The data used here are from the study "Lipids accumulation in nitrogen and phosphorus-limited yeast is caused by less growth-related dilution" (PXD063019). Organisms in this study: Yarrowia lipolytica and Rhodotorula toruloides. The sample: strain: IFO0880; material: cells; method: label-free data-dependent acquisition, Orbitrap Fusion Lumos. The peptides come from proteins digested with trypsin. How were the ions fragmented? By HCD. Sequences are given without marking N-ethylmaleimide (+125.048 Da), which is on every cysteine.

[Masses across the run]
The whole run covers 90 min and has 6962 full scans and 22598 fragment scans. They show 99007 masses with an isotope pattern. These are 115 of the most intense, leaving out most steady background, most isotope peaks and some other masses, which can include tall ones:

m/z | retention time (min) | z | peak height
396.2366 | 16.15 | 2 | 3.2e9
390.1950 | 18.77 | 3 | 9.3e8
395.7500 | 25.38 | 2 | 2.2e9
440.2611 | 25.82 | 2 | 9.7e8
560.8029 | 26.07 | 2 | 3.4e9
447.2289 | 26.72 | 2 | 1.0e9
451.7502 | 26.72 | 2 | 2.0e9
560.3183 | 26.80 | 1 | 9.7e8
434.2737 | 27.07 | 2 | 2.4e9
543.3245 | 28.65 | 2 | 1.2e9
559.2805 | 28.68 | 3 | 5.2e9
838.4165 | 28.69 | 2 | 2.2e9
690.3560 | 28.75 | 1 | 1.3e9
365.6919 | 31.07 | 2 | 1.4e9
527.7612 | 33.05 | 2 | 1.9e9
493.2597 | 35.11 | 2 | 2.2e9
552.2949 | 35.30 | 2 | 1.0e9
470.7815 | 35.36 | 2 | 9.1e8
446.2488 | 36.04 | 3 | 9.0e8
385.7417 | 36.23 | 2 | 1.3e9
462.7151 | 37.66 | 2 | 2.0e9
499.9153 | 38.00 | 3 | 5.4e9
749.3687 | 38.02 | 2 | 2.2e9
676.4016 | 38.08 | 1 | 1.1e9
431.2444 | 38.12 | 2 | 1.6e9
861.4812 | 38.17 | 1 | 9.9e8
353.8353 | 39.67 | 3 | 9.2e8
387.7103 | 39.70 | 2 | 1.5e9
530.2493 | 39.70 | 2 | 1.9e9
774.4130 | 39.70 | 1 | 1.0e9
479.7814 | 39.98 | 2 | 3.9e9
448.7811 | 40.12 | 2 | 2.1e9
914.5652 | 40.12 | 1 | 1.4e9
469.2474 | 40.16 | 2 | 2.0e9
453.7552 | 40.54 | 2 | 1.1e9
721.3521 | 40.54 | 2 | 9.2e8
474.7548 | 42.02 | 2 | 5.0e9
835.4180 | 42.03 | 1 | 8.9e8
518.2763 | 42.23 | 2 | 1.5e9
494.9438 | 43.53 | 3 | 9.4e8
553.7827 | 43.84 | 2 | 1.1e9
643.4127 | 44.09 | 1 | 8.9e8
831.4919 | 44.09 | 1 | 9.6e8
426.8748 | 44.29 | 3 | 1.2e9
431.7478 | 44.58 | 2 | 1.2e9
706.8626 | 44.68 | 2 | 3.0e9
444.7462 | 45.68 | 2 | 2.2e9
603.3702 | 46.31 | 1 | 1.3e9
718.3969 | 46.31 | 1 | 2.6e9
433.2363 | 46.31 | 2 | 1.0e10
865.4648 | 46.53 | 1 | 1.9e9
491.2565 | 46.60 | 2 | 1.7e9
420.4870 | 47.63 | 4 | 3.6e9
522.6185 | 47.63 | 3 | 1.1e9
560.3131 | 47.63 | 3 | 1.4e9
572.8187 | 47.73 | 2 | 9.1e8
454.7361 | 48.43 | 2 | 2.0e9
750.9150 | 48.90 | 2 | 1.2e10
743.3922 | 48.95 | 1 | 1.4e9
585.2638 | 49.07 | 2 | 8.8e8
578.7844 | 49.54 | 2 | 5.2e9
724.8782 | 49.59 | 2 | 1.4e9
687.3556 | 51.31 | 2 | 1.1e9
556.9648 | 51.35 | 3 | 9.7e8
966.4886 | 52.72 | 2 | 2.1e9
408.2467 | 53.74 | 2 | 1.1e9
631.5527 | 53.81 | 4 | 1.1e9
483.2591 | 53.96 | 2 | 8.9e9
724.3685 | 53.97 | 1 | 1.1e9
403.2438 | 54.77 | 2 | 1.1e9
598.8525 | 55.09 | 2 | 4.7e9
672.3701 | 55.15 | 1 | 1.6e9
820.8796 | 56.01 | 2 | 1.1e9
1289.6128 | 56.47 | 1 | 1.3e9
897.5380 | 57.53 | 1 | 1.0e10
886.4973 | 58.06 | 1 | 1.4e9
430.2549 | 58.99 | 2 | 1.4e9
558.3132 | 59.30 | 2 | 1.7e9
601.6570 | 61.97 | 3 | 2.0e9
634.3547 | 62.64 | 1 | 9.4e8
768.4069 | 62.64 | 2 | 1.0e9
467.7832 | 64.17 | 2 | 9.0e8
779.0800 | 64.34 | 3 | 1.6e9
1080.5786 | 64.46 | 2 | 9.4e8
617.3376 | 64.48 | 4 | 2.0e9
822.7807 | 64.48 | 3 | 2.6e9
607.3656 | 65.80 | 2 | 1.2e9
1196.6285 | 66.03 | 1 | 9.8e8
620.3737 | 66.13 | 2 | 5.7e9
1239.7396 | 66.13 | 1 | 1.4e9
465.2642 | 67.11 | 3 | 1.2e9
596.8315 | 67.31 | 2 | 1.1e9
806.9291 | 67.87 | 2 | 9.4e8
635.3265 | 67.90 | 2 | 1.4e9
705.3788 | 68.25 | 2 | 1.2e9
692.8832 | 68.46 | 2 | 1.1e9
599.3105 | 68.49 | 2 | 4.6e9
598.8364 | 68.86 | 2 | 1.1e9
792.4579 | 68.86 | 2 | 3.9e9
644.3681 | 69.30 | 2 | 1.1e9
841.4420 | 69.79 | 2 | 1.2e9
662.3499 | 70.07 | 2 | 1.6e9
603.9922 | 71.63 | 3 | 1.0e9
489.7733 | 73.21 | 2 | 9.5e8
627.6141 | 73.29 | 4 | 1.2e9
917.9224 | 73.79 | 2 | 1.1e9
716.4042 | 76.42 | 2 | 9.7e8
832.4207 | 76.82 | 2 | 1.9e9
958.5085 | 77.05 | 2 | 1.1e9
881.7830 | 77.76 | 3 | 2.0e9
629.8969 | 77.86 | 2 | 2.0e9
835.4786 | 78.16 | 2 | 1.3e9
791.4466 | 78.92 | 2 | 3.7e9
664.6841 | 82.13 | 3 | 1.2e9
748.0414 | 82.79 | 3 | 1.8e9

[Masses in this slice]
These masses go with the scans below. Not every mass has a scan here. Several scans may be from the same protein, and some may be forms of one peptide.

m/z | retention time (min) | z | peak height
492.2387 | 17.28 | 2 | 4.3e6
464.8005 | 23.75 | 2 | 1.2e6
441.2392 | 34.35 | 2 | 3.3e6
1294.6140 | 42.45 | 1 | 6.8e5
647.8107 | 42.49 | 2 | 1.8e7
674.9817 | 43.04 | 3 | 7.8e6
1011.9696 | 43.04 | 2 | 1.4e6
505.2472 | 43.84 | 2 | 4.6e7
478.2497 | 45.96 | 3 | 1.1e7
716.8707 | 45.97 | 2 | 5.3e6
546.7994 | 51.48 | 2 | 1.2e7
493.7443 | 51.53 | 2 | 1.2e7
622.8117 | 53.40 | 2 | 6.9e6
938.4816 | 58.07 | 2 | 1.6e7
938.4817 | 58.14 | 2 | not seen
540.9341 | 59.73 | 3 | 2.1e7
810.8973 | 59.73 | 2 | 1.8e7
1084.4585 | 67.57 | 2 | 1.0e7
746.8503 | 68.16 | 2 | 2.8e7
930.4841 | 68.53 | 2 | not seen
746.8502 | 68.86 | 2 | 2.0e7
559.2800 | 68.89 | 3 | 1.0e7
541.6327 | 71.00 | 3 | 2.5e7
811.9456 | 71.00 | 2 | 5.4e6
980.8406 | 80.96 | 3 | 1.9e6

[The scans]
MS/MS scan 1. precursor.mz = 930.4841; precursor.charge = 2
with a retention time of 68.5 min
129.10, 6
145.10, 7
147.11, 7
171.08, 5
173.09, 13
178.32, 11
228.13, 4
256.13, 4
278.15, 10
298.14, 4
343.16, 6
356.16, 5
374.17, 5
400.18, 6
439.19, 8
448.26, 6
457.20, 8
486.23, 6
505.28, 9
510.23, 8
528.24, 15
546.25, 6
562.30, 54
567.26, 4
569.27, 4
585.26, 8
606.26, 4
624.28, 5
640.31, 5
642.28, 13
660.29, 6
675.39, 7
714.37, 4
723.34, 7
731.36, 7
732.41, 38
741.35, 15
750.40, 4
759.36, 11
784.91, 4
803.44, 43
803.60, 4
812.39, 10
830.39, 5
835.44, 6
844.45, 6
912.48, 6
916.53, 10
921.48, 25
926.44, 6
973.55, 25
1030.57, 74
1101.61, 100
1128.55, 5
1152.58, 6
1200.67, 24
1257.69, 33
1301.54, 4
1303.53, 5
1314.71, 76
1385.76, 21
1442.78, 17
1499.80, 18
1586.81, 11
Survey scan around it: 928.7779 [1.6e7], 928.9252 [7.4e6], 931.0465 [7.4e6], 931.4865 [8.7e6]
First choice: TATSGGAGGVAGGIAGIGGGLMK 0.99
Source protein: Maintenance of telomere capping protein 1 (FGENESH: predicted gene_8.230, A0A0K3CFL7)
Fragment matches: y1-H2O = 129.10, a2 = 145.10, y1 = 147.11, b2 = 173.09, int. GVA = 228.13, b3-H2O = 256.13, y2 = 278.15, b4-H2O = 343.16, b5-H2O = 400.18, y4 = 448.26, b6-H2O = 457.20, y5 = 505.28, b7-H2O = 528.24, b7 = 546.25, y6 = 562.30, b8-H2O = 585.26, b9-H2O = 642.28, b9 = 660.29, y7 = 675.39, a10 = 731.36, y8 = 732.41, b10-H2O = 741.35, y19++ = 750.40, b10 = 759.36, y20-H2O++ = 784.91, y9 = 803.44, b11-H2O = 812.39, b11 = 830.39, y21-H2O++ = 835.44, y21++ = 844.45, y10 = 916.53, p-H2O++ = 921.48, b13-H2O = 926.44, y11 = 973.55, y12 = 1030.57, y13 = 1101.61, b15 = 1128.55, y14 = 1200.67, y15 = 1257.69, y16 = 1314.71, y17 = 1385.76, y18 = 1442.78, y19 = 1499.80, y20 = 1586.81

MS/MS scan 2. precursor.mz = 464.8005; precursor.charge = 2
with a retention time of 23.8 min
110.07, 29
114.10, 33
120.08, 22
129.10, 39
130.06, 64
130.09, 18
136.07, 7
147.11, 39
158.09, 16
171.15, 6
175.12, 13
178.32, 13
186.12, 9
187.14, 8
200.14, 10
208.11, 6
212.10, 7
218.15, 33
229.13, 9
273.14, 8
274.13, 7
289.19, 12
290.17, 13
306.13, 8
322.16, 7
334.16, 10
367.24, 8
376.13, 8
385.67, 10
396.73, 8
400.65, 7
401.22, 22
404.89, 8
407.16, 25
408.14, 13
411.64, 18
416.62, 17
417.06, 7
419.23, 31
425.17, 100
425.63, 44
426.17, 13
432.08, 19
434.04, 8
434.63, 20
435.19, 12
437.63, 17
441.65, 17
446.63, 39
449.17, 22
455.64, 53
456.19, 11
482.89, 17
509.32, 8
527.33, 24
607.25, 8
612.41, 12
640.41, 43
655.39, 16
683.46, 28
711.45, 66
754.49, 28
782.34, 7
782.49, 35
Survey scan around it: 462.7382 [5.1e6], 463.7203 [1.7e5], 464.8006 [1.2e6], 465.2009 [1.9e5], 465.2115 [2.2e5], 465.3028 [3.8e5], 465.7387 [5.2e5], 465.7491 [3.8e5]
First choice: no reliable match

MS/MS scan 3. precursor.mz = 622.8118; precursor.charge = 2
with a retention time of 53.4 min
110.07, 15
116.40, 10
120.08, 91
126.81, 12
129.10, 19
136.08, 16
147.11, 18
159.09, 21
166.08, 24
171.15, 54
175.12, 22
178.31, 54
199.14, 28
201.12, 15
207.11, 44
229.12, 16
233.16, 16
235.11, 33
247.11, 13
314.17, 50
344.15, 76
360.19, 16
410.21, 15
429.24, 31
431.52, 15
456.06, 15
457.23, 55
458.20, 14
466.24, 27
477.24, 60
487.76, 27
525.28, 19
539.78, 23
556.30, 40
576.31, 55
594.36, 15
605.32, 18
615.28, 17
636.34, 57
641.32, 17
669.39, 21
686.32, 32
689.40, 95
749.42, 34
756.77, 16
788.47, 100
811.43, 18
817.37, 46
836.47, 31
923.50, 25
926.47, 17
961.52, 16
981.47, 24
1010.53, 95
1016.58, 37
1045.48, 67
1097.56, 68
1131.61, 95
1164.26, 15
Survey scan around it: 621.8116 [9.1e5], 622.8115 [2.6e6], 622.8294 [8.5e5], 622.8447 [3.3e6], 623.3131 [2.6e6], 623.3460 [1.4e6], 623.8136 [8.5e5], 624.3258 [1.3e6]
First choice: FSSSSLGIMSTK 0.99
Source protein: Cysteine proteinase 1, mitochondrial (AAT19DRAFT_14607, A0A2T0A8B8)
Fragment matches: imm F = 120.08, y1-H2O = 129.10, y1 = 147.11, a2 = 207.11, b2 = 235.11, y8-NH3++ = 410.21, y4 = 466.24, y6 = 636.34, y7 = 749.42, y8 = 836.47, y9 = 923.50, y10 = 1010.53, y11 = 1097.56

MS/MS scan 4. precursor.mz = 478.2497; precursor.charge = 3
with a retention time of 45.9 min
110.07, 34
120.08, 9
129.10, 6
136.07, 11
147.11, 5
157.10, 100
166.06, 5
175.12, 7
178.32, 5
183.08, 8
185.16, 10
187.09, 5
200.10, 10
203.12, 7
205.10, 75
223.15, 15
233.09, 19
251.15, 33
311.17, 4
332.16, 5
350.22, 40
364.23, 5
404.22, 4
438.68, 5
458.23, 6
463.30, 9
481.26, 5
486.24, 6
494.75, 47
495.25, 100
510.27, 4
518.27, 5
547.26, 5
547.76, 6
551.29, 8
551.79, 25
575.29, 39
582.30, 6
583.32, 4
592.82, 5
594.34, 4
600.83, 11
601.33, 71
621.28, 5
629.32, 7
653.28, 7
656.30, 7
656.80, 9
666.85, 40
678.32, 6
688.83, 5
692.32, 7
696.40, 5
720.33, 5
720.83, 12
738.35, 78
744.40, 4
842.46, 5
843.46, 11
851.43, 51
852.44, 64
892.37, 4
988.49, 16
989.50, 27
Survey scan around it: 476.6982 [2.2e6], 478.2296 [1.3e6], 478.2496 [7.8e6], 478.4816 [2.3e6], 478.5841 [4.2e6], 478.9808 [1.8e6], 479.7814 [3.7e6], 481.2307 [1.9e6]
First choice: TMVIHLYGNQTR 0.99
Source protein: DNA replication licensing factor MCM7 (FGENESH: predicted gene_7.214, A0A0K3CGA6)
Fragment matches: imm H = 110.07, imm Y = 136.07, y1 = 175.12, a2 = 205.10, b2 = 233.09, b3 = 332.16, int. VIH = 350.22, int. IHL = 364.23, y3 = 404.22, int. VIHL = 463.30, int. MVIH = 481.26, y8-NH3++ = 486.24, y8++ = 494.75, y4 = 518.27, y9++ = 551.29, y5 = 575.29, b5 = 582.30, y10++ = 600.83, y6 = 738.35, y7 = 851.43, y8 = 988.49

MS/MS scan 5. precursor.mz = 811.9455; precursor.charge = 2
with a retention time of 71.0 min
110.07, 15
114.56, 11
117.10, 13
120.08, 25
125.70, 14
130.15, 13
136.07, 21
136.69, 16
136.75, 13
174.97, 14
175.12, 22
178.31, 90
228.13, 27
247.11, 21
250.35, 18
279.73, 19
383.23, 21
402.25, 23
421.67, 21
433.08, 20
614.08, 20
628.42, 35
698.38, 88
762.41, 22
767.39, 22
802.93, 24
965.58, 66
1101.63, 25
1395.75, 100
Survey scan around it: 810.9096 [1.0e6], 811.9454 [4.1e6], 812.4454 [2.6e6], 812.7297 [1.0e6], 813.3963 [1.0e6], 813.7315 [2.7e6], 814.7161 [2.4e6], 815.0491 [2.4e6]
First choice: VQSDDISHILLLNR 0.90
Source protein: BRO domain-containing protein 1 (FGENESH: predicted gene_11.201, A0A0K3CJJ8)
Fragment matches: imm H = 110.07, y1 = 175.12, b2 = 228.13, y3 = 402.25, y5 = 628.42, y12++ = 698.38, y13++ = 762.41, p-H2O++ = 802.93, y8 = 965.58, y12 = 1395.75

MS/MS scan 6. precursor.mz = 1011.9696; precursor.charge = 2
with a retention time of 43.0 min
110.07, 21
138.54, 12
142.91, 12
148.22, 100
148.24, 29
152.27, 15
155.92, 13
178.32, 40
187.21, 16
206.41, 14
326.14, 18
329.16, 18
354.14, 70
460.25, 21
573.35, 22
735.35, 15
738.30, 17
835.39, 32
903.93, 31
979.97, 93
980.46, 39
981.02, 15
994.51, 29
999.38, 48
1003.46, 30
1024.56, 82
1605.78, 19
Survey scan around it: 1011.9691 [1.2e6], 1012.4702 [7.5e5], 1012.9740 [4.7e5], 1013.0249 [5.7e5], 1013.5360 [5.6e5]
First choice: TDHPEASGGM[+15.9949]PPAWLANQK 0.90
Source protein: BY PROTMAP: gi|647399240|emb|CDR43805.1| RHTO0S08e06018g1_1 [Rhodosporidium toruloides] (FGENESH: predicted gene_5.502, A0A0K3CIN7)
Fragment matches: imm H = 110.07, a3 = 326.14, b3 = 354.14, y4 = 460.25, b7 = 738.30, y16++ = 835.39, y17++ = 903.93, p-CH4SO++ = 979.97, b10 = 999.38, p-NH3++ = 1003.46, y9 = 1024.56

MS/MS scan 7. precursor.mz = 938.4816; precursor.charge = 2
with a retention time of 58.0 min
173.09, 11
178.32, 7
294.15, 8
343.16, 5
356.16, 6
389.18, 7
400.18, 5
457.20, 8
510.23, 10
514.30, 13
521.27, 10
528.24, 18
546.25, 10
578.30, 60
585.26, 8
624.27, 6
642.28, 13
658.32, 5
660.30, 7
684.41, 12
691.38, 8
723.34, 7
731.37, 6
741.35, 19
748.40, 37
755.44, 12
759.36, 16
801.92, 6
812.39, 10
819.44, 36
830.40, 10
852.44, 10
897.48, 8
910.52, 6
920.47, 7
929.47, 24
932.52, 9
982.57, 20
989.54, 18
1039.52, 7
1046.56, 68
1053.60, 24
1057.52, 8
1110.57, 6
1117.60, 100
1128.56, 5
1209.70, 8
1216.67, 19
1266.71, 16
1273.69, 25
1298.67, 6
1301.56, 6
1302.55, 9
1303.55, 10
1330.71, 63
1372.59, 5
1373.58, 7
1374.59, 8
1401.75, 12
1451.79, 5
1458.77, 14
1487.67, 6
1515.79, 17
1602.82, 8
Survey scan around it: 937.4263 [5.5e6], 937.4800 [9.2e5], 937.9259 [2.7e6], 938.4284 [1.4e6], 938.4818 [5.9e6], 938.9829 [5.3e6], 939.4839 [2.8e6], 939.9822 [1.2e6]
Compared with scan 1, this peptide measures about 15.99 Da heavier. The peaks in common include that scan's b2, b7, b9, b10, b11 and b15. Shifted by that mass: scan 1's y2 to 294.15, y5 to 521.27, y6 to 578.30, y7 to 691.38, y8 to 748.40.
First choice: TATSGGAGGVAGGIAGIGGGLM[+15.9949]K 0.99
Source protein: Maintenance of telomere capping protein 1 (FGENESH: predicted gene_8.230, A0A0K3CFL7)
Fragment matches: b2 = 173.09, y2 = 294.15, b4-H2O = 343.16, b5-H2O = 400.18, b6-H2O = 457.20, y6-CH4SO = 514.30, y5 = 521.27, b7-H2O = 528.24, b7 = 546.25, y6 = 578.30, b8-H2O = 585.26, b9-H2O = 642.28, b9 = 660.30, y8-CH4SO = 684.41, y7 = 691.38, a10 = 731.37, b10-H2O = 741.35, y8 = 748.40, y9-CH4SO = 755.44, b10 = 759.36, y20++ = 801.92, b11-H2O = 812.39, y9 = 819.44, b11 = 830.40, y21++ = 852.44, p-H2O++ = 929.47, y10 = 932.52, y12-CH4SO = 982.57, y11 = 989.54, b14-H2O = 1039.52, y12 = 1046.56, y13-CH4SO = 1053.60, b14 = 1057.52, y13 = 1117.60, b15 = 1128.56, y15-CH4SO = 1209.70, y14 = 1216.67, y16-CH4SO = 1266.71, y15 = 1273.69, b17 = 1298.67, y16 = 1330.71, y17 = 1401.75, y19-CH4SO = 1451.79, y18 = 1458.77, y19 = 1515.79, y20 = 1602.82

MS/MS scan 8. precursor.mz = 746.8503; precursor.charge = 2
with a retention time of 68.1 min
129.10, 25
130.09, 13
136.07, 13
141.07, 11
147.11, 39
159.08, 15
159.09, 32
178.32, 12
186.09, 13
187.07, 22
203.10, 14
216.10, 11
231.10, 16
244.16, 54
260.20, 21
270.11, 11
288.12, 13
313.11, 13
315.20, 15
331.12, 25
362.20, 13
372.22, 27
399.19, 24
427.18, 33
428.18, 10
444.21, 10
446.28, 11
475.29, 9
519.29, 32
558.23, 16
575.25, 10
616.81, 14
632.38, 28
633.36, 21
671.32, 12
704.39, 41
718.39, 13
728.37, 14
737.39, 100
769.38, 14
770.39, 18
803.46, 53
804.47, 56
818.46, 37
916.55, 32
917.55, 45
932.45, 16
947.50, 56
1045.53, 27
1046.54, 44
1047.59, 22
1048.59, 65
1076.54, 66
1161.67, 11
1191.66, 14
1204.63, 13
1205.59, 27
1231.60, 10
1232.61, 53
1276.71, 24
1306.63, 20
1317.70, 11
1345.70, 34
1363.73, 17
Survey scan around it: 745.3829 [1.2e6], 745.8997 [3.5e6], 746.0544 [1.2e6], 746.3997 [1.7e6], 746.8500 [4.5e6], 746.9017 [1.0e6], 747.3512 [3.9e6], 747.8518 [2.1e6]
First choice: GETEEEWLFGAPK 0.99
Source protein: BY PROTMAP: gi|472583004|gb|EMS20666.1| Hyaluronan/mRNA-binding protein [Rhodosporidium toruloides NP11] gi|647396661|emb|CDR39100.1| RHTO0S04e01288g1_1 [Rhodosporidium toruloides] (FGENESH: predicted gene_9.307, A0A0K3CKW4)
Fragment matches: y1-H2O = 129.10, y1-NH3 = 130.09, y1 = 147.11, a2 = 159.08, imm W = 159.09, b2 = 187.07, y2 = 244.16, b3-H2O = 270.11, b3 = 288.12, y3 = 315.20, y4 = 372.22, y5 = 519.29, y6 = 632.38, y7 = 818.46, y8 = 947.50, y9 = 1076.54, y10 = 1205.59, y11 = 1306.63

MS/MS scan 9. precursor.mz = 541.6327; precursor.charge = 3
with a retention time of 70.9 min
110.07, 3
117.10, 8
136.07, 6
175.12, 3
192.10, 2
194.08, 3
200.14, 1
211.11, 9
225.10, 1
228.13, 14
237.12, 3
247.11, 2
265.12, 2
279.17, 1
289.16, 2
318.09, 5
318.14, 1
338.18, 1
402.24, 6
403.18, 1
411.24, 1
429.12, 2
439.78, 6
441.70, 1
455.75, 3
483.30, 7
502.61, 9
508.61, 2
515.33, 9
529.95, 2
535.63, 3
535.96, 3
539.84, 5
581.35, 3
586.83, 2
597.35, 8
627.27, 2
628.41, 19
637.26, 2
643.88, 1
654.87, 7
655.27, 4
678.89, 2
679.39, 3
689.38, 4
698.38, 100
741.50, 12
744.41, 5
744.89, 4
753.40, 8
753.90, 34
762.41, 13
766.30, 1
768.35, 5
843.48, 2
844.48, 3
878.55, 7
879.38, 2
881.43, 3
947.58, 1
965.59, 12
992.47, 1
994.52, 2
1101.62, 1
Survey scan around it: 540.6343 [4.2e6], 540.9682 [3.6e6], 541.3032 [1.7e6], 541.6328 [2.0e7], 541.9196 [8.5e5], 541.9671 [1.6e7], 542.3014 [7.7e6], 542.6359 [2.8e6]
Same neutral mass as scan 5, in a different charge state and at about the same time. Shared peaks include scan 5's b2, y1, y3, y5, y8, y12++ and y13++.
First choice: VQSDDISHILLLNR 0.99
Source protein: BRO domain-containing protein 1 (FGENESH: predicted gene_11.201, A0A0K3CJJ8)
Fragment matches: imm H = 110.07, y1 = 175.12, a2 = 200.14, b2-NH3 = 211.11, int. SH = 225.10, b2 = 228.13, y2 = 289.16, int. SDD = 318.09, int. ISH = 338.18, y3 = 402.24, y7++ = 439.78, b8++ = 441.70, y8++ = 483.30, y13+++ = 508.61, y4 = 515.33, p-H2O+++ = 535.63, p-NH3+++ = 535.96, y9++ = 539.84, y10++ = 597.35, y5 = 628.41, y11++ = 654.87, y12-H2O++ = 689.38, y12++ = 698.38, y6 = 741.50, y13-H2O++ = 753.40, y13-NH3++ = 753.90, y13++ = 762.41, y7 = 878.55, y8-H2O = 947.58, y8 = 965.59

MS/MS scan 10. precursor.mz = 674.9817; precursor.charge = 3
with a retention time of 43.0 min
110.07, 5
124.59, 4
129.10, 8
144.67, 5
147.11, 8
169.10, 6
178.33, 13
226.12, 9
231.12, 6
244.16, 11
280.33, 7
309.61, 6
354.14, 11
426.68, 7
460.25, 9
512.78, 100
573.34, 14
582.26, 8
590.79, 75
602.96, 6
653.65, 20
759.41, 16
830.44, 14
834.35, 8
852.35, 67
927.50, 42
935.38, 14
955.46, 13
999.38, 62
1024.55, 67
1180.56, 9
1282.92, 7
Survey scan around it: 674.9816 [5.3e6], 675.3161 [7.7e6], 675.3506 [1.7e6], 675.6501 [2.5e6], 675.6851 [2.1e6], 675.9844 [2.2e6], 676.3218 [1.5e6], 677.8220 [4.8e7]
The same neutral mass as scan 6, at another charge and at about the same time. Recurring here: that scan's b3, b10, y4 and y9.
First choice: TDHPEASGGM[+15.9949]PPAWLANQK 0.99
Source protein: BY PROTMAP: gi|647399240|emb|CDR43805.1| RHTO0S08e06018g1_1 [Rhodosporidium toruloides] (FGENESH: predicted gene_5.502, A0A0K3CIN7)
Fragment matches: imm H = 110.07, y1-H2O = 129.10, y1 = 147.11, int. PA = 169.10, b3 = 354.14, b9++ = 426.68, y4 = 460.25, y9++ = 512.78, y5 = 573.34, y17+++ = 602.96, p-CH4SO+++ = 653.65, y6 = 759.41, y7 = 830.44, b9-H2O = 834.35, b9 = 852.35, y8 = 927.50, b10-CH4SO = 935.38, b10 = 999.38, y9 = 1024.55

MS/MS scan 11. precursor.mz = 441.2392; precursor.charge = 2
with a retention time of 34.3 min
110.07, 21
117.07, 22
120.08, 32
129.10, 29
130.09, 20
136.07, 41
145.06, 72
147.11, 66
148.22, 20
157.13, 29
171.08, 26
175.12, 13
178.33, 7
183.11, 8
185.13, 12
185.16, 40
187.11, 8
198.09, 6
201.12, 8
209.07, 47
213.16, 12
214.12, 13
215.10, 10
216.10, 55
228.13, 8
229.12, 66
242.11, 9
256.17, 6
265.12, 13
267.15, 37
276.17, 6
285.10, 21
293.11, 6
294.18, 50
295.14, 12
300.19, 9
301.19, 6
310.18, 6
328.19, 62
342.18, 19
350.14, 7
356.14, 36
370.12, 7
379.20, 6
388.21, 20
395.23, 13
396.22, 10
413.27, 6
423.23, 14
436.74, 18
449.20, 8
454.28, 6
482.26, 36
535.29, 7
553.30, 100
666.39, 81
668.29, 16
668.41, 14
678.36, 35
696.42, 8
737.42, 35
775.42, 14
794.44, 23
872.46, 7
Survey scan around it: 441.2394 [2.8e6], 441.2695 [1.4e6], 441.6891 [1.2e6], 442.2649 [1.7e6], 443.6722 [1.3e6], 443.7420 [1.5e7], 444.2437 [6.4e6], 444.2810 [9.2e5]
First choice: SGALASTFK 0.99
Source protein: BY PROTMAP: gi|472580417|gb|EMS18221.1| kinesin family member 11 [Rhodosporidium toruloides NP11] gi|647403675|emb|CDR49759.1| RHTO0S32e00254g1_1 [Rhodosporidium toruloides] (FGENESH: predicted gene_16.23, A0A0K3CV08)
Fragment matches: a2 = 117.07, imm F = 120.08, y1-H2O = 129.10, y1-NH3 = 130.09, b2 = 145.06, y1 = 147.11, int. AL-CO = 157.13, int. AL = 185.13, b3-H2O = 198.09, b3 = 216.10, int. ALA = 256.17, y2-H2O = 276.17, y2 = 294.18, y3 = 395.23, y4 = 482.26, y5-H2O = 535.29, y5 = 553.30, y6 = 666.39, y7 = 737.42, y8 = 794.44

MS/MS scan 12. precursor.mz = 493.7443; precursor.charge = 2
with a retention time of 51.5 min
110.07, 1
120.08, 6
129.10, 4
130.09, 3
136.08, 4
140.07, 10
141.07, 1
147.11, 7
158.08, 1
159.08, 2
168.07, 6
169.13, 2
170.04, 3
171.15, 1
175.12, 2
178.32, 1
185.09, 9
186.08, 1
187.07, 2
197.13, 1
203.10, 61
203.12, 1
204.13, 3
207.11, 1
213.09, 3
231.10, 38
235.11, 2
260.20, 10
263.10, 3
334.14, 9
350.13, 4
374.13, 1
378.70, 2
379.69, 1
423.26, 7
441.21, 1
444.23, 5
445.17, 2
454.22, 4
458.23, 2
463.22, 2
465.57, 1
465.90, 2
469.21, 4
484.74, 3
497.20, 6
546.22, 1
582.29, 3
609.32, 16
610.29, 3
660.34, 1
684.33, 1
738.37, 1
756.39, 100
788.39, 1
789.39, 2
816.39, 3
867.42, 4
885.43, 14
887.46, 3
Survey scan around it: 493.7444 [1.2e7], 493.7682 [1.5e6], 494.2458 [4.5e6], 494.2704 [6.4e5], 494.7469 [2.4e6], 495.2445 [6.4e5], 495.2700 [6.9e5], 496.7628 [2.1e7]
First choice: TEFDAYLK 0.99
Source protein: Retrograde transporter (AAT19DRAFT_15239, A0A2T0A6M7)
Fragment matches: imm F = 120.08, y1-H2O = 129.10, y1-NH3 = 130.09, imm Y = 136.08, y1 = 147.11, int. DA-CO = 159.08, int. DA = 187.07, a2 = 203.10, int. AY-CO = 207.11, b2-H2O = 213.09, b2 = 231.10, int. AY = 235.11, y2 = 260.20, int. FD = 263.10, int. FDA = 334.14, int. DAY = 350.13, y6++ = 378.70, y3 = 423.26, int. DAYL = 463.22, p-H2O++ = 484.74, int. FDAY = 497.20, b5-H2O = 546.22, y5 = 609.32, y6 = 756.39, y7-H2O = 867.42, y7 = 885.43

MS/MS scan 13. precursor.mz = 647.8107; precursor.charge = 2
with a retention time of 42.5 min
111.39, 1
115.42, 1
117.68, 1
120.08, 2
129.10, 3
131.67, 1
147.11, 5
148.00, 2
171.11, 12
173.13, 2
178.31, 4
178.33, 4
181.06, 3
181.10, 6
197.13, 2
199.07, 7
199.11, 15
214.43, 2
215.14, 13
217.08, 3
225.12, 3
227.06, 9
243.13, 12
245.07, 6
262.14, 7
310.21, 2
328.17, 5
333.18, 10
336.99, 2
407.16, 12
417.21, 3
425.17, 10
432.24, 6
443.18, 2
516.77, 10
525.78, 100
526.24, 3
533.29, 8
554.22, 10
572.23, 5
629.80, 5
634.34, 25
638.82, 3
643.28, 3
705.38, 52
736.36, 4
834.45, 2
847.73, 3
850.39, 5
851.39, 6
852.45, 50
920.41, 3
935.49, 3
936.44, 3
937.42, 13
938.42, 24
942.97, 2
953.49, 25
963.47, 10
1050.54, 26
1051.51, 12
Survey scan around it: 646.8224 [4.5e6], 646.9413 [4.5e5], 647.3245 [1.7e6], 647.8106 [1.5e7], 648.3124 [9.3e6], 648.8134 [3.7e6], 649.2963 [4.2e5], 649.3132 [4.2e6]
First choice: EDPTFATTVADK 0.99
Source protein: 26S proteasome regulatory subunit 6B homolog (Rt10032_c09g3752, A0A511KIK3)
Fragment matches: imm F = 120.08, y1-H2O = 129.10, y1 = 147.11, int. VA = 171.11, int. PT-H2O = 181.10, int. PT = 199.11, a2 = 217.08, b2-H2O = 227.06, b2 = 245.07, y2 = 262.14, y3 = 333.18, b4-H2O = 425.17, y4 = 432.24, y10-H2O++ = 516.77, y10++ = 525.78, y5 = 533.29, b5-H2O = 572.23, y6 = 634.34, y7 = 705.38, y8 = 852.45, y9-H2O = 935.49, y9 = 953.49, y10 = 1050.54

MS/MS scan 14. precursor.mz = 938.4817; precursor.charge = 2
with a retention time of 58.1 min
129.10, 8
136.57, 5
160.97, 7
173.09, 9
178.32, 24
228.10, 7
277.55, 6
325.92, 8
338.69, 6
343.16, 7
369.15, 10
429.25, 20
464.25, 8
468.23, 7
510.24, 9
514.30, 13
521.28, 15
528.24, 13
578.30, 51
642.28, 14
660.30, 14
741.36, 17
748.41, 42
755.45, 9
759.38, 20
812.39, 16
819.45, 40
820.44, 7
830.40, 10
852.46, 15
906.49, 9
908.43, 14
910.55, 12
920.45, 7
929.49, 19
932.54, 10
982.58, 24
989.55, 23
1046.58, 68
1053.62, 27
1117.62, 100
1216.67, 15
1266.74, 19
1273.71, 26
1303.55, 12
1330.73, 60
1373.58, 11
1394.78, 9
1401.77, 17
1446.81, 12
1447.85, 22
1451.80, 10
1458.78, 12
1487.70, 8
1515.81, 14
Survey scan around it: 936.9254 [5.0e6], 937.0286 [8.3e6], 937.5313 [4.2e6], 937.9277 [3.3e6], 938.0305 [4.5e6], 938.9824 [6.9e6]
Same precursor as scan 7 and at about the same time. The peaks in common include that scan's y12, y13, y14, y15, y16, y17, y18 and y19.
First choice: TATSGGAGGVAGGIAGIGGGLM[+15.9949]K 0.99
Source protein: Maintenance of telomere capping protein 1 (FGENESH: predicted gene_8.230, A0A0K3CFL7)
Fragment matches: y1-H2O = 129.10, b2 = 173.09, b4-H2O = 343.16, y4 = 464.25, y6-CH4SO = 514.30, y5 = 521.28, b7-H2O = 528.24, y6 = 578.30, b9-H2O = 642.28, b9 = 660.30, b10-H2O = 741.36, y8 = 748.41, y9-CH4SO = 755.45, b10 = 759.38, b11-H2O = 812.39, y9 = 819.45, b11 = 830.40, y21++ = 852.46, p-CH4SO++ = 906.49, p-H2O++ = 929.49, y10 = 932.54, y12-CH4SO = 982.58, y11 = 989.55, y12 = 1046.58, y13-CH4SO = 1053.62, y13 = 1117.62, y14 = 1216.67, y16-CH4SO = 1266.74, y15 = 1273.71, y16 = 1330.73, y18-CH4SO = 1394.78, y17 = 1401.77, y19-CH4SO = 1451.80, y18 = 1458.78, y19 = 1515.81

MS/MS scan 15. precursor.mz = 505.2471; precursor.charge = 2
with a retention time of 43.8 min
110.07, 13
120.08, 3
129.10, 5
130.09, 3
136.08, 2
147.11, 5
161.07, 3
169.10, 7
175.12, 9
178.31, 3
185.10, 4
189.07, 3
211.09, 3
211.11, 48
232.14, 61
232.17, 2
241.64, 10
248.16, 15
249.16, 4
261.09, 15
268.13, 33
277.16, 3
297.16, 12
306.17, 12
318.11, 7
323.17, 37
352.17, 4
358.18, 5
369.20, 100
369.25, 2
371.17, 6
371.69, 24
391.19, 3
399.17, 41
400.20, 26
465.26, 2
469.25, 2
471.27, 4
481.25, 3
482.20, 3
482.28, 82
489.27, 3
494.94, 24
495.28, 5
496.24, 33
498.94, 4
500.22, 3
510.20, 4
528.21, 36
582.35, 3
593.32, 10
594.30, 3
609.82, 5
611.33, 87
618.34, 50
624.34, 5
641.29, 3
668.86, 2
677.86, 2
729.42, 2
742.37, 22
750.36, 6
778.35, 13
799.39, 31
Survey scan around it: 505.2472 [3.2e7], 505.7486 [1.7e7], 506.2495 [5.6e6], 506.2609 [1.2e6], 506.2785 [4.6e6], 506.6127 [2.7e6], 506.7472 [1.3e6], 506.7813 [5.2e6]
First choice: VCAELHGR 0.98
Source protein: BY PROTMAP: gi|472580417|gb|EMS18221.1| kinesin family member 11 [Rhodosporidium toruloides NP11] gi|647403675|emb|CDR49759.1| RHTO0S32e00254g1_1 [Rhodosporidium toruloides] (FGENESH: predicted gene_16.23, A0A0K3CV08)
Fragment matches: imm H = 110.07, y1 = 175.12, y2 = 232.14, y4++ = 241.64, y5-H2O++ = 297.16, y5++ = 306.17, y3-NH3 = 352.17, y3 = 369.20, a3 = 371.17, b3 = 399.17, y4-NH3 = 465.26, y4 = 482.28, p-H2O++ = 496.24, a4 = 500.22, b4-H2O = 510.20, b4 = 528.21, y5-H2O = 593.32, y5-NH3 = 594.30, y5 = 611.33, b5 = 641.29, a6 = 750.36, b6 = 778.35

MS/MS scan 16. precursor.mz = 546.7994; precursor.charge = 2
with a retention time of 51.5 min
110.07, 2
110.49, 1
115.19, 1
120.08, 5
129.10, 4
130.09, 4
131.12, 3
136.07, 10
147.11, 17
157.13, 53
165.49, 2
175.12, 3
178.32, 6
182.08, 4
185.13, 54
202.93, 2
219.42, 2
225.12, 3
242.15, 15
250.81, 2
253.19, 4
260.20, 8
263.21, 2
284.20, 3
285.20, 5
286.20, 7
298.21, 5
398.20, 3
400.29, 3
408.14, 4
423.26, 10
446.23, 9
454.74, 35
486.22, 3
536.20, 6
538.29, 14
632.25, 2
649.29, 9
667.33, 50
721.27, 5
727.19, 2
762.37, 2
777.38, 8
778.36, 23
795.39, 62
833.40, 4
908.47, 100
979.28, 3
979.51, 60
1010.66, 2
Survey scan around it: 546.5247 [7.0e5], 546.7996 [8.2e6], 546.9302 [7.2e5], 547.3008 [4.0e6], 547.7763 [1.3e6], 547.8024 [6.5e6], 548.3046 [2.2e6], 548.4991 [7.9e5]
First choice: LALQEDYIK 0.99
Source protein: 26S proteasome regulatory subunit 6B homolog (Rt10032_c09g3752, A0A511KIK3)
Fragment matches: y1-H2O = 129.10, y1-NH3 = 130.09, imm Y = 136.07, y1 = 147.11, a2 = 157.13, b2 = 185.13, int. LQ = 242.15, y2 = 260.20, b3 = 298.21, y6++ = 398.20, int. EDY = 408.14, y3 = 423.26, y7-NH3++ = 446.23, y7++ = 454.74, int. LQED = 486.22, int. QEDY = 536.20, y4 = 538.29, y5 = 667.33, y6-H2O = 777.38, y6-NH3 = 778.36, y6 = 795.39, b7 = 833.40, y7 = 908.47, y8 = 979.51

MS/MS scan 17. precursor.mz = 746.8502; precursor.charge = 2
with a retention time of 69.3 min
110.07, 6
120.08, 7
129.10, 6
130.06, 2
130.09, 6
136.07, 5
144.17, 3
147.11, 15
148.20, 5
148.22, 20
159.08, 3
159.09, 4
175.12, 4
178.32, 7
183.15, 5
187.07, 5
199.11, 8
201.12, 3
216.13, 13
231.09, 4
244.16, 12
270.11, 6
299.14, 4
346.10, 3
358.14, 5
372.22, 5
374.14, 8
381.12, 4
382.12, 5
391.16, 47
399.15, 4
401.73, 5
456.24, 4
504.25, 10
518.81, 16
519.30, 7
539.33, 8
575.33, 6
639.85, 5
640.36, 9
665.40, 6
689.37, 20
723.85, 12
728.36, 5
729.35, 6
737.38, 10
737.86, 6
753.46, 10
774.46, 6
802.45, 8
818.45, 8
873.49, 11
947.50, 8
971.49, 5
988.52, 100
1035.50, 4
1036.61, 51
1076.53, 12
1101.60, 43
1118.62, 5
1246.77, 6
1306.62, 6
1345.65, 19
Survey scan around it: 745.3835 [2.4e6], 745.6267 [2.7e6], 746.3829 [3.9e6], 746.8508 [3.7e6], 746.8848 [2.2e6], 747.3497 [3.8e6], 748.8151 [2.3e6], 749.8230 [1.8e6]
Same precursor as scan 8. The peaks in common include that scan's y1, y2, y4, y5, y7, y8, y9 and y11.
First choice: GETEEEWLFGAPK 0.99
Source protein: BY PROTMAP: gi|472583004|gb|EMS20666.1| Hyaluronan/mRNA-binding protein [Rhodosporidium toruloides NP11] gi|647396661|emb|CDR39100.1| RHTO0S04e01288g1_1 [Rhodosporidium toruloides] (FGENESH: predicted gene_9.307, A0A0K3CKW4)
Fragment matches: imm F = 120.08, y1-H2O = 129.10, y1-NH3 = 130.09, y1 = 147.11, a2 = 159.08, imm W = 159.09, b2 = 187.07, y2 = 244.16, b3-H2O = 270.11, y4 = 372.22, b4-H2O = 399.15, y5 = 519.30, y7 = 818.45, y8 = 947.50, y9 = 1076.53, y11 = 1306.62

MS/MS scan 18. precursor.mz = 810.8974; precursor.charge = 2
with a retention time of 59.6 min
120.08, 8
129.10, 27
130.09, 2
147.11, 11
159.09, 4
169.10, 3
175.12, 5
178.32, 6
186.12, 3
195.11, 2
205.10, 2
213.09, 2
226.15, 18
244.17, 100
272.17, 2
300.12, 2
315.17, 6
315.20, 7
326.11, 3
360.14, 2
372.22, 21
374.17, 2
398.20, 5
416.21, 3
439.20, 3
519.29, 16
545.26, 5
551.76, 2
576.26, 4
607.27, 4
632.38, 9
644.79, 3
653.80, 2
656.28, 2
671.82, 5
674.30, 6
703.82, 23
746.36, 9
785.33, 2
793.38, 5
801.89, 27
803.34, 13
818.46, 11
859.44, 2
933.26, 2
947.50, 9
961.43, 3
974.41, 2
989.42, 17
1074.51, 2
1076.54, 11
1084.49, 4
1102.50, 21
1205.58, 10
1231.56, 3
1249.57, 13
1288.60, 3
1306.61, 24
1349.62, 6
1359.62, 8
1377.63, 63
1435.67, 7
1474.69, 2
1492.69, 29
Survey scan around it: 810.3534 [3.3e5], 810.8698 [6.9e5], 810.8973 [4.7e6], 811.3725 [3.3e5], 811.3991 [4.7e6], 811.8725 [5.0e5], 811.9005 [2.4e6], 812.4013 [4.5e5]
Relative to scan 8, the neutral mass is about 128.09 Da heavier. The peaks in common include scan 8's y3, y4, y5, y6, y7, y8, y9 and y10. Shifted by that mass: scan 8's b2 to 315.17 (b3 here), b3 to 416.21 (b4 here).
First choice: KGETEEEWLFGAPK 0.99
Source protein: BY PROTMAP: gi|472583004|gb|EMS20666.1| Hyaluronan/mRNA-binding protein [Rhodosporidium toruloides NP11] gi|647396661|emb|CDR39100.1| RHTO0S04e01288g1_1 [Rhodosporidium toruloides] (FGENESH: predicted gene_9.307, A0A0K3CKW4)
Fragment matches: imm F = 120.08, y1-H2O = 129.10, y1-NH3 = 130.09, y1 = 147.11, imm W = 159.09, b2-NH3 = 169.10, b2 = 186.12, int. FG = 205.10, y2-H2O = 226.15, y2 = 244.17, b3 = 315.17, y3 = 315.20, int. ETE = 360.14, y4 = 372.22, b4-H2O = 398.20, b4 = 416.21, y5 = 519.29, b5 = 545.26, b9++ = 551.76, y6 = 632.38, b11-H2O++ = 644.79, b11++ = 653.80, b6-H2O = 656.28, b6 = 674.30, b7-H2O = 785.33, p-H2O++ = 801.89, b7 = 803.34, y7 = 818.46, y8 = 947.50, a8 = 961.43, b8 = 989.42, a9 = 1074.51, y9 = 1076.54, b9-H2O = 1084.49, b9 = 1102.50, y10 = 1205.58, b10-H2O = 1231.56, b10 = 1249.57, b12-H2O = 1359.62, b12 = 1377.63, y12 = 1435.67, b13 = 1474.69, y13 = 1492.69

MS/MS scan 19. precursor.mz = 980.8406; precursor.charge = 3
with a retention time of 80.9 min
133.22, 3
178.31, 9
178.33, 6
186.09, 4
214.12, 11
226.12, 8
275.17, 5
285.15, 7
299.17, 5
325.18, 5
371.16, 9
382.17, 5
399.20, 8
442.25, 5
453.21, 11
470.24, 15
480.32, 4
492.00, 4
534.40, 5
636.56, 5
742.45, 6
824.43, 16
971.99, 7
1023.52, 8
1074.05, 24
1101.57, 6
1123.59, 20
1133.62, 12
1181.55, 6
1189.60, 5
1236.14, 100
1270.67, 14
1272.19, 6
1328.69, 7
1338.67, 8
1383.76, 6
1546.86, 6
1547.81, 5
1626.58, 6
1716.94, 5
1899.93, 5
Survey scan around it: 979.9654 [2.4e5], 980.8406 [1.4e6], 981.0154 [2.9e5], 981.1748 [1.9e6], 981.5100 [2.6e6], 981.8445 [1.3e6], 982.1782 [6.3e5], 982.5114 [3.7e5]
First choice: no confident match

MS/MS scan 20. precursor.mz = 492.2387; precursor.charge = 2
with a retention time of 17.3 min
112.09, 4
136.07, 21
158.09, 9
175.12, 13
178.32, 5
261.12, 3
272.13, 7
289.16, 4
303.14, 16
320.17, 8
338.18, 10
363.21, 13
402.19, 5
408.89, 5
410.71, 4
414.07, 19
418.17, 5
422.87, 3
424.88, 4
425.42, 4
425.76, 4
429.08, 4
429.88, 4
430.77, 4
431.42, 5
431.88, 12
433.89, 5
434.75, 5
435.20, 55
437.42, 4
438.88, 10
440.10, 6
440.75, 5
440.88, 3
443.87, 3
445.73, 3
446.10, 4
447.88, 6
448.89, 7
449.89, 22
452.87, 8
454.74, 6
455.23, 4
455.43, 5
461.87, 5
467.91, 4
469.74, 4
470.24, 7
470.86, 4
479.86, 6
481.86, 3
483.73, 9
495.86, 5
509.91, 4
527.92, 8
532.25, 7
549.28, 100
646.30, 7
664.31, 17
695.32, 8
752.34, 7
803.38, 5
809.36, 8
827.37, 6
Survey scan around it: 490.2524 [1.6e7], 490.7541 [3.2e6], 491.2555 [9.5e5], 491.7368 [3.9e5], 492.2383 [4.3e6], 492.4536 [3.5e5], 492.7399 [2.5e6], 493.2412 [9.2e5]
First choice: YRDPYGGR 0.98
Source protein: Uncharacterized protein (FGENESH: predicted gene_7.44, A0A0K3CFT3)
Fragment matches: imm R-NH3 = 112.09, imm Y = 136.07, y1-NH3 = 158.09, y1 = 175.12, int. PY = 261.12, y3-NH3 = 272.13, y3 = 289.16, b2-NH3 = 303.14, b2 = 320.17, y7-NH3++ = 402.19, y7++ = 410.71, b3-NH3 = 418.17, b3 = 435.20, p-NH3++ = 483.73, b4 = 532.25, y5 = 549.28, y6-H2O = 646.30, y6 = 664.31, b5 = 695.32, b6 = 752.34, y7-NH3 = 803.38, b7 = 809.36

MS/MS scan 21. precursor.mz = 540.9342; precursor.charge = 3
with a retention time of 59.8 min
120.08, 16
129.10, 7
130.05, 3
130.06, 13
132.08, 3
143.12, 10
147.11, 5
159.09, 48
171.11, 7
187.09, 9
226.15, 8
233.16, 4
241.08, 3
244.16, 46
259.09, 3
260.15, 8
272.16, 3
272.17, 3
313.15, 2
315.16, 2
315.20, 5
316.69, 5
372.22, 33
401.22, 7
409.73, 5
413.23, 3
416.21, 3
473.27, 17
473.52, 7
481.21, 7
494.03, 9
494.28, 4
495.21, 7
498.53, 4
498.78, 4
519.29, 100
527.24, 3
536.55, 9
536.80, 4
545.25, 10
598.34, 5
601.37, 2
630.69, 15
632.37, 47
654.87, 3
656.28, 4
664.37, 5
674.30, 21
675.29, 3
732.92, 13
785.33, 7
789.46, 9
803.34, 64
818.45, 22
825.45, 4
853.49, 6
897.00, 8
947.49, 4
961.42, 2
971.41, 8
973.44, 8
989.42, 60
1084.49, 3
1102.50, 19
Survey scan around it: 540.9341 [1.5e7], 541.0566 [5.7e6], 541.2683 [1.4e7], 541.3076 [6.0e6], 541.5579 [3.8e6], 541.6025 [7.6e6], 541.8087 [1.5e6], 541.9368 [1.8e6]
The same neutral mass as scan 18, in a different charge state and at about the same time. The peaks in common include that scan's y1, y2, y3, y4, y5, y6, y7 and y8.
First choice: KGETEEEWLFGAPK 0.99
Source protein: BY PROTMAP: gi|472583004|gb|EMS20666.1| Hyaluronan/mRNA-binding protein [Rhodosporidium toruloides NP11] gi|647396661|emb|CDR39100.1| RHTO0S04e01288g1_1 [Rhodosporidium toruloides] (FGENESH: predicted gene_9.307, A0A0K3CKW4)
Fragment matches: imm F = 120.08, y1-H2O = 129.10, y1 = 147.11, imm W = 159.09, y2-H2O = 226.15, int. EE-H2O = 241.08, y2 = 244.16, int. EE = 259.09, y5++ = 260.15, b3 = 315.16, y3 = 315.20, y6++ = 316.69, y4 = 372.22, y7-NH3++ = 401.22, y7++ = 409.73, b4 = 416.21, b8++ = 495.21, y5 = 519.29, b5-H2O = 527.24, b5 = 545.25, y6 = 632.37, b6-H2O = 656.28, b6 = 674.30, b7-H2O = 785.33, b7 = 803.34, y7 = 818.45, y8 = 947.49, a8 = 961.42, b8-H2O = 971.41, b8 = 989.42, b9-H2O = 1084.49, b9 = 1102.50

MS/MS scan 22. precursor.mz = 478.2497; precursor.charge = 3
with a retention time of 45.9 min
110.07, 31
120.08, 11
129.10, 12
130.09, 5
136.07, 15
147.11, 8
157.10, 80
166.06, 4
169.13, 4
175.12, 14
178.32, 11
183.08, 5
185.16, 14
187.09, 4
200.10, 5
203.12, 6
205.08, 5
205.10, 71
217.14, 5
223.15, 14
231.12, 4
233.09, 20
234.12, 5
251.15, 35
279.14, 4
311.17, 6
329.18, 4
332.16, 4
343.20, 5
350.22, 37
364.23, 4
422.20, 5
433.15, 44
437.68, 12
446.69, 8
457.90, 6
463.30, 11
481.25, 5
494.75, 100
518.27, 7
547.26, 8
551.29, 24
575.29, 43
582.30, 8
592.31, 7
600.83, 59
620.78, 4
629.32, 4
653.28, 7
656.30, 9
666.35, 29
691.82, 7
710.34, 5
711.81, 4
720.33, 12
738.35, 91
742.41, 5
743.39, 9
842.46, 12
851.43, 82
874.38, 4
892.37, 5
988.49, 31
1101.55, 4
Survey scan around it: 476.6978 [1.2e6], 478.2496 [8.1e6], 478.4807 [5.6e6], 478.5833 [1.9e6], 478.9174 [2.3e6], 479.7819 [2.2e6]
The same precursor as scan 4 and at about the same time. The peaks in common include that scan's y4, y5, y6, y7, y8, y8++, y9++ and y10++.
First choice: TMVIHLYGNQTR 0.99
Source protein: DNA replication licensing factor MCM7 (FGENESH: predicted gene_7.214, A0A0K3CGA6)
Fragment matches: imm H = 110.07, imm Y = 136.07, y1 = 175.12, int. MV-CO = 203.12, a2 = 205.10, int. IH-CO = 223.15, int. MV = 231.12, b2 = 233.09, int. IH = 251.15, y5-H2O++ = 279.14, b3 = 332.16, int. VIH = 350.22, int. IHL = 364.23, int. VIHL = 463.30, y8++ = 494.75, y4 = 518.27, y9++ = 551.29, y5 = 575.29, b5 = 582.30, y10-NH3++ = 592.31, y10++ = 600.83, y11++ = 666.35, y6 = 738.35, y7 = 851.43, y8 = 988.49

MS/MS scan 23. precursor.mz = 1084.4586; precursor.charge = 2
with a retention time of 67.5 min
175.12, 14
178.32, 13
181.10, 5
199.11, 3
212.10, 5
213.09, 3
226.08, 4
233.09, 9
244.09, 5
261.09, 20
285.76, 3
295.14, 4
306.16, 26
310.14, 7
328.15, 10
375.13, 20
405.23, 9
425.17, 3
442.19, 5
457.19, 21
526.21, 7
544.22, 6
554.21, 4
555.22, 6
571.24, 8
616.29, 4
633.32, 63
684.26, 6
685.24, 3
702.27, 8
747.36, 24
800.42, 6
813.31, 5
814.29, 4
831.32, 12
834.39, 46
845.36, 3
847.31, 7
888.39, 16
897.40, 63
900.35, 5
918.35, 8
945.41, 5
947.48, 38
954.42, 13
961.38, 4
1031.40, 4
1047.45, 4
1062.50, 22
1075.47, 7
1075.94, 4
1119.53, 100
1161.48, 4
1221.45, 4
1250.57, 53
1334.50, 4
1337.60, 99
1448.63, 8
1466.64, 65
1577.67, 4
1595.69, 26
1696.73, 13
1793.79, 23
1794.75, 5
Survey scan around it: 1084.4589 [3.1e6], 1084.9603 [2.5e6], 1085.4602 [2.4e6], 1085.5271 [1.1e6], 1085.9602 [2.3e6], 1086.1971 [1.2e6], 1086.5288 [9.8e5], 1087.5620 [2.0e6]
First choice: MENPTEESMGDLSNPMVMR 0.99
Source protein: DNA primase (FGENESH: predicted gene_18.57, A0A0K3CSN8)
Fragment matches: y1 = 175.12, int. PT-H2O = 181.10, int. PT = 199.11, int. NP = 212.10, int. EN-H2O = 226.08, a2 = 233.09, int. EN = 244.09, b2 = 261.09, y2 = 306.16, int. PTE-H2O = 310.14, int. PTE = 328.15, b3 = 375.13, y3 = 405.23, int. ENPT = 442.19, int. PTEE = 457.19, int. PTEES = 544.22, b5-H2O = 555.22, y5-NH3 = 616.29, y5 = 633.32, b6-H2O = 684.26, b6-NH3 = 685.24, b6 = 702.27, y6 = 747.36, b7-H2O = 813.31, b7-NH3 = 814.29, b7 = 831.32, y7 = 834.39, y16-H2O++ = 888.39, y16++ = 897.40, b8-H2O = 900.35, b8 = 918.35, y17-H2O++ = 945.41, y8 = 947.48, y17++ = 954.42, y9 = 1062.50, p-H2O++ = 1075.47, p-NH3++ = 1075.94, y10 = 1119.53, b11 = 1221.45, y11 = 1250.57, b12 = 1334.50, y12 = 1337.60, y13-H2O = 1448.63, y13 = 1466.64, y14-H2O = 1577.67, y14 = 1595.69, y15 = 1696.73, y16 = 1793.79

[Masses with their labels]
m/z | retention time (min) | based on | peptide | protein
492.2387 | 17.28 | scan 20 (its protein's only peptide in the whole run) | YRDPYGGR | Uncharacterized protein (A0A0K3CFT3) (rests on one peptide)
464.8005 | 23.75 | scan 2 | unknown | -
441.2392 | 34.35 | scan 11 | SGALASTFK | BY PROTMAP: gi|472580417|gb|EMS18221.1| kinesin family member 11 [Rhodosporidium toruloides NP11] gi|647403675|emb|CDR49759.1| RHTO0S32e00254g1_1 [Rhodosporidium toruloides] (A0A0K3CV08)
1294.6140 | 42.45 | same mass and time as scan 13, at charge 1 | EDPTFATTVADK | 26S proteasome regulatory subunit 6B homolog (A0A511KIK3)
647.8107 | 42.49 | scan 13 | EDPTFATTVADK | 26S proteasome regulatory subunit 6B homolog (A0A511KIK3)
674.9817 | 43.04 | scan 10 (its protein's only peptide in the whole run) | TDHPEASGGM[+15.9949]PPAWLANQK | BY PROTMAP: gi|647399240|emb|CDR43805.1| RHTO0S08e06018g1_1 [Rhodosporidium toruloides] (A0A0K3CIN7) (rests on one peptide)
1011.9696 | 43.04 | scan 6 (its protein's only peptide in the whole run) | TDHPEASGGM[+15.9949]PPAWLANQK | BY PROTMAP: gi|647399240|emb|CDR43805.1| RHTO0S08e06018g1_1 [Rhodosporidium toruloides] (A0A0K3CIN7) (rests on one peptide)
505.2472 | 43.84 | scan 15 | VCAELHGR | BY PROTMAP: gi|472580417|gb|EMS18221.1| kinesin family member 11 [Rhodosporidium toruloides NP11] gi|647403675|emb|CDR49759.1| RHTO0S32e00254g1_1 [Rhodosporidium toruloides] (A0A0K3CV08)
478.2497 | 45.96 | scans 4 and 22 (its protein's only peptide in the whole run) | TMVIHLYGNQTR | DNA replication licensing factor MCM7 (A0A0K3CGA6) (rests on one peptide)
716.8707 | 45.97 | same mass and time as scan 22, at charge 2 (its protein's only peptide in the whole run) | TMVIHLYGNQTR | DNA replication licensing factor MCM7 (A0A0K3CGA6) (rests on one peptide)
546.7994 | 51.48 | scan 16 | LALQEDYIK | 26S proteasome regulatory subunit 6B homolog (A0A511KIK3)
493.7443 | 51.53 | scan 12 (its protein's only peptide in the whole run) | TEFDAYLK | Retrograde transporter (A0A2T0A6M7) (rests on one peptide)
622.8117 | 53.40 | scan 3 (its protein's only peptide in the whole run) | FSSSSLGIMSTK | Cysteine proteinase 1, mitochondrial (A0A2T0A8B8) (rests on one peptide)
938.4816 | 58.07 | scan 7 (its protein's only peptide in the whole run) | TATSGGAGGVAGGIAGIGGGLM[+15.9949]K | Maintenance of telomere capping protein 1 (A0A0K3CFL7) (rests on one peptide)
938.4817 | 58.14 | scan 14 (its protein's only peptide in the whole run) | TATSGGAGGVAGGIAGIGGGLM[+15.9949]K | Maintenance of telomere capping protein 1 (A0A0K3CFL7) (rests on one peptide)
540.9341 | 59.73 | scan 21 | KGETEEEWLFGAPK | BY PROTMAP: gi|472583004|gb|EMS20666.1| Hyaluronan/mRNA-binding protein [Rhodosporidium toruloides NP11] gi|647396661|emb|CDR39100.1| RHTO0S04e01288g1_1 [Rhodosporidium toruloides] (A0A0K3CKW4)
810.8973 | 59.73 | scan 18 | KGETEEEWLFGAPK | BY PROTMAP: gi|472583004|gb|EMS20666.1| Hyaluronan/mRNA-binding protein [Rhodosporidium toruloides NP11] gi|647396661|emb|CDR39100.1| RHTO0S04e01288g1_1 [Rhodosporidium toruloides] (A0A0K3CKW4)
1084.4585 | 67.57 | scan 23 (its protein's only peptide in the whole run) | MENPTEESMGDLSNPMVMR | DNA primase (A0A0K3CSN8) (rests on one peptide)
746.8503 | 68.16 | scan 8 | GETEEEWLFGAPK | BY PROTMAP: gi|472583004|gb|EMS20666.1| Hyaluronan/mRNA-binding protein [Rhodosporidium toruloides NP11] gi|647396661|emb|CDR39100.1| RHTO0S04e01288g1_1 [Rhodosporidium toruloides] (A0A0K3CKW4)
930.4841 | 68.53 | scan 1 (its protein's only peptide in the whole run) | TATSGGAGGVAGGIAGIGGGLMK | Maintenance of telomere capping protein 1 (A0A0K3CFL7) (rests on one peptide)
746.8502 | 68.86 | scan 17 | GETEEEWLFGAPK | BY PROTMAP: gi|472583004|gb|EMS20666.1| Hyaluronan/mRNA-binding protein [Rhodosporidium toruloides NP11] gi|647396661|emb|CDR39100.1| RHTO0S04e01288g1_1 [Rhodosporidium toruloides] (A0A0K3CKW4)
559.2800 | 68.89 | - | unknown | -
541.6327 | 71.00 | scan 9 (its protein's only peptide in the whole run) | VQSDDISHILLLNR | BRO domain-containing protein 1 (A0A0K3CJJ8) (rests on one peptide)
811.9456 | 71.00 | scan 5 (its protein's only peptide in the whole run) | VQSDDISHILLLNR | BRO domain-containing protein 1 (A0A0K3CJJ8) (rests on one peptide)
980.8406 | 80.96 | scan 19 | unknown | -

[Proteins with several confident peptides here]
- Scans 8, 17, 18 and 21: 2 peptides of BY PROTMAP: gi|472583004|gb|EMS20666.1| Hyaluronan/mRNA-binding protein [Rhodosporidium toruloides NP11] gi|647396661|emb|CDR39100.1| RHTO0S04e01288g1_1 [Rhodosporidium toruloides] (FGENESH: predicted gene_9.307, A0A0K3CKW4). These scans cover residues 229-242 of its 326 residues.
- Scans 11 and 15: 2 peptides of BY PROTMAP: gi|472580417|gb|EMS18221.1| kinesin family member 11 [Rhodosporidium toruloides NP11] gi|647403675|emb|CDR49759.1| RHTO0S32e00254g1_1 [Rhodosporidium toruloides] (FGENESH: predicted gene_16.23, A0A0K3CV08). These scans cover residues 711-718 and 836-844 of its 1162 residues.
- Scans 13 and 16: 2 peptides of 26S proteasome regulatory subunit 6B homolog (Rt10032_c09g3752, A0A511KIK3). These scans cover residues 11-22 and 49-57 of its 413 residues.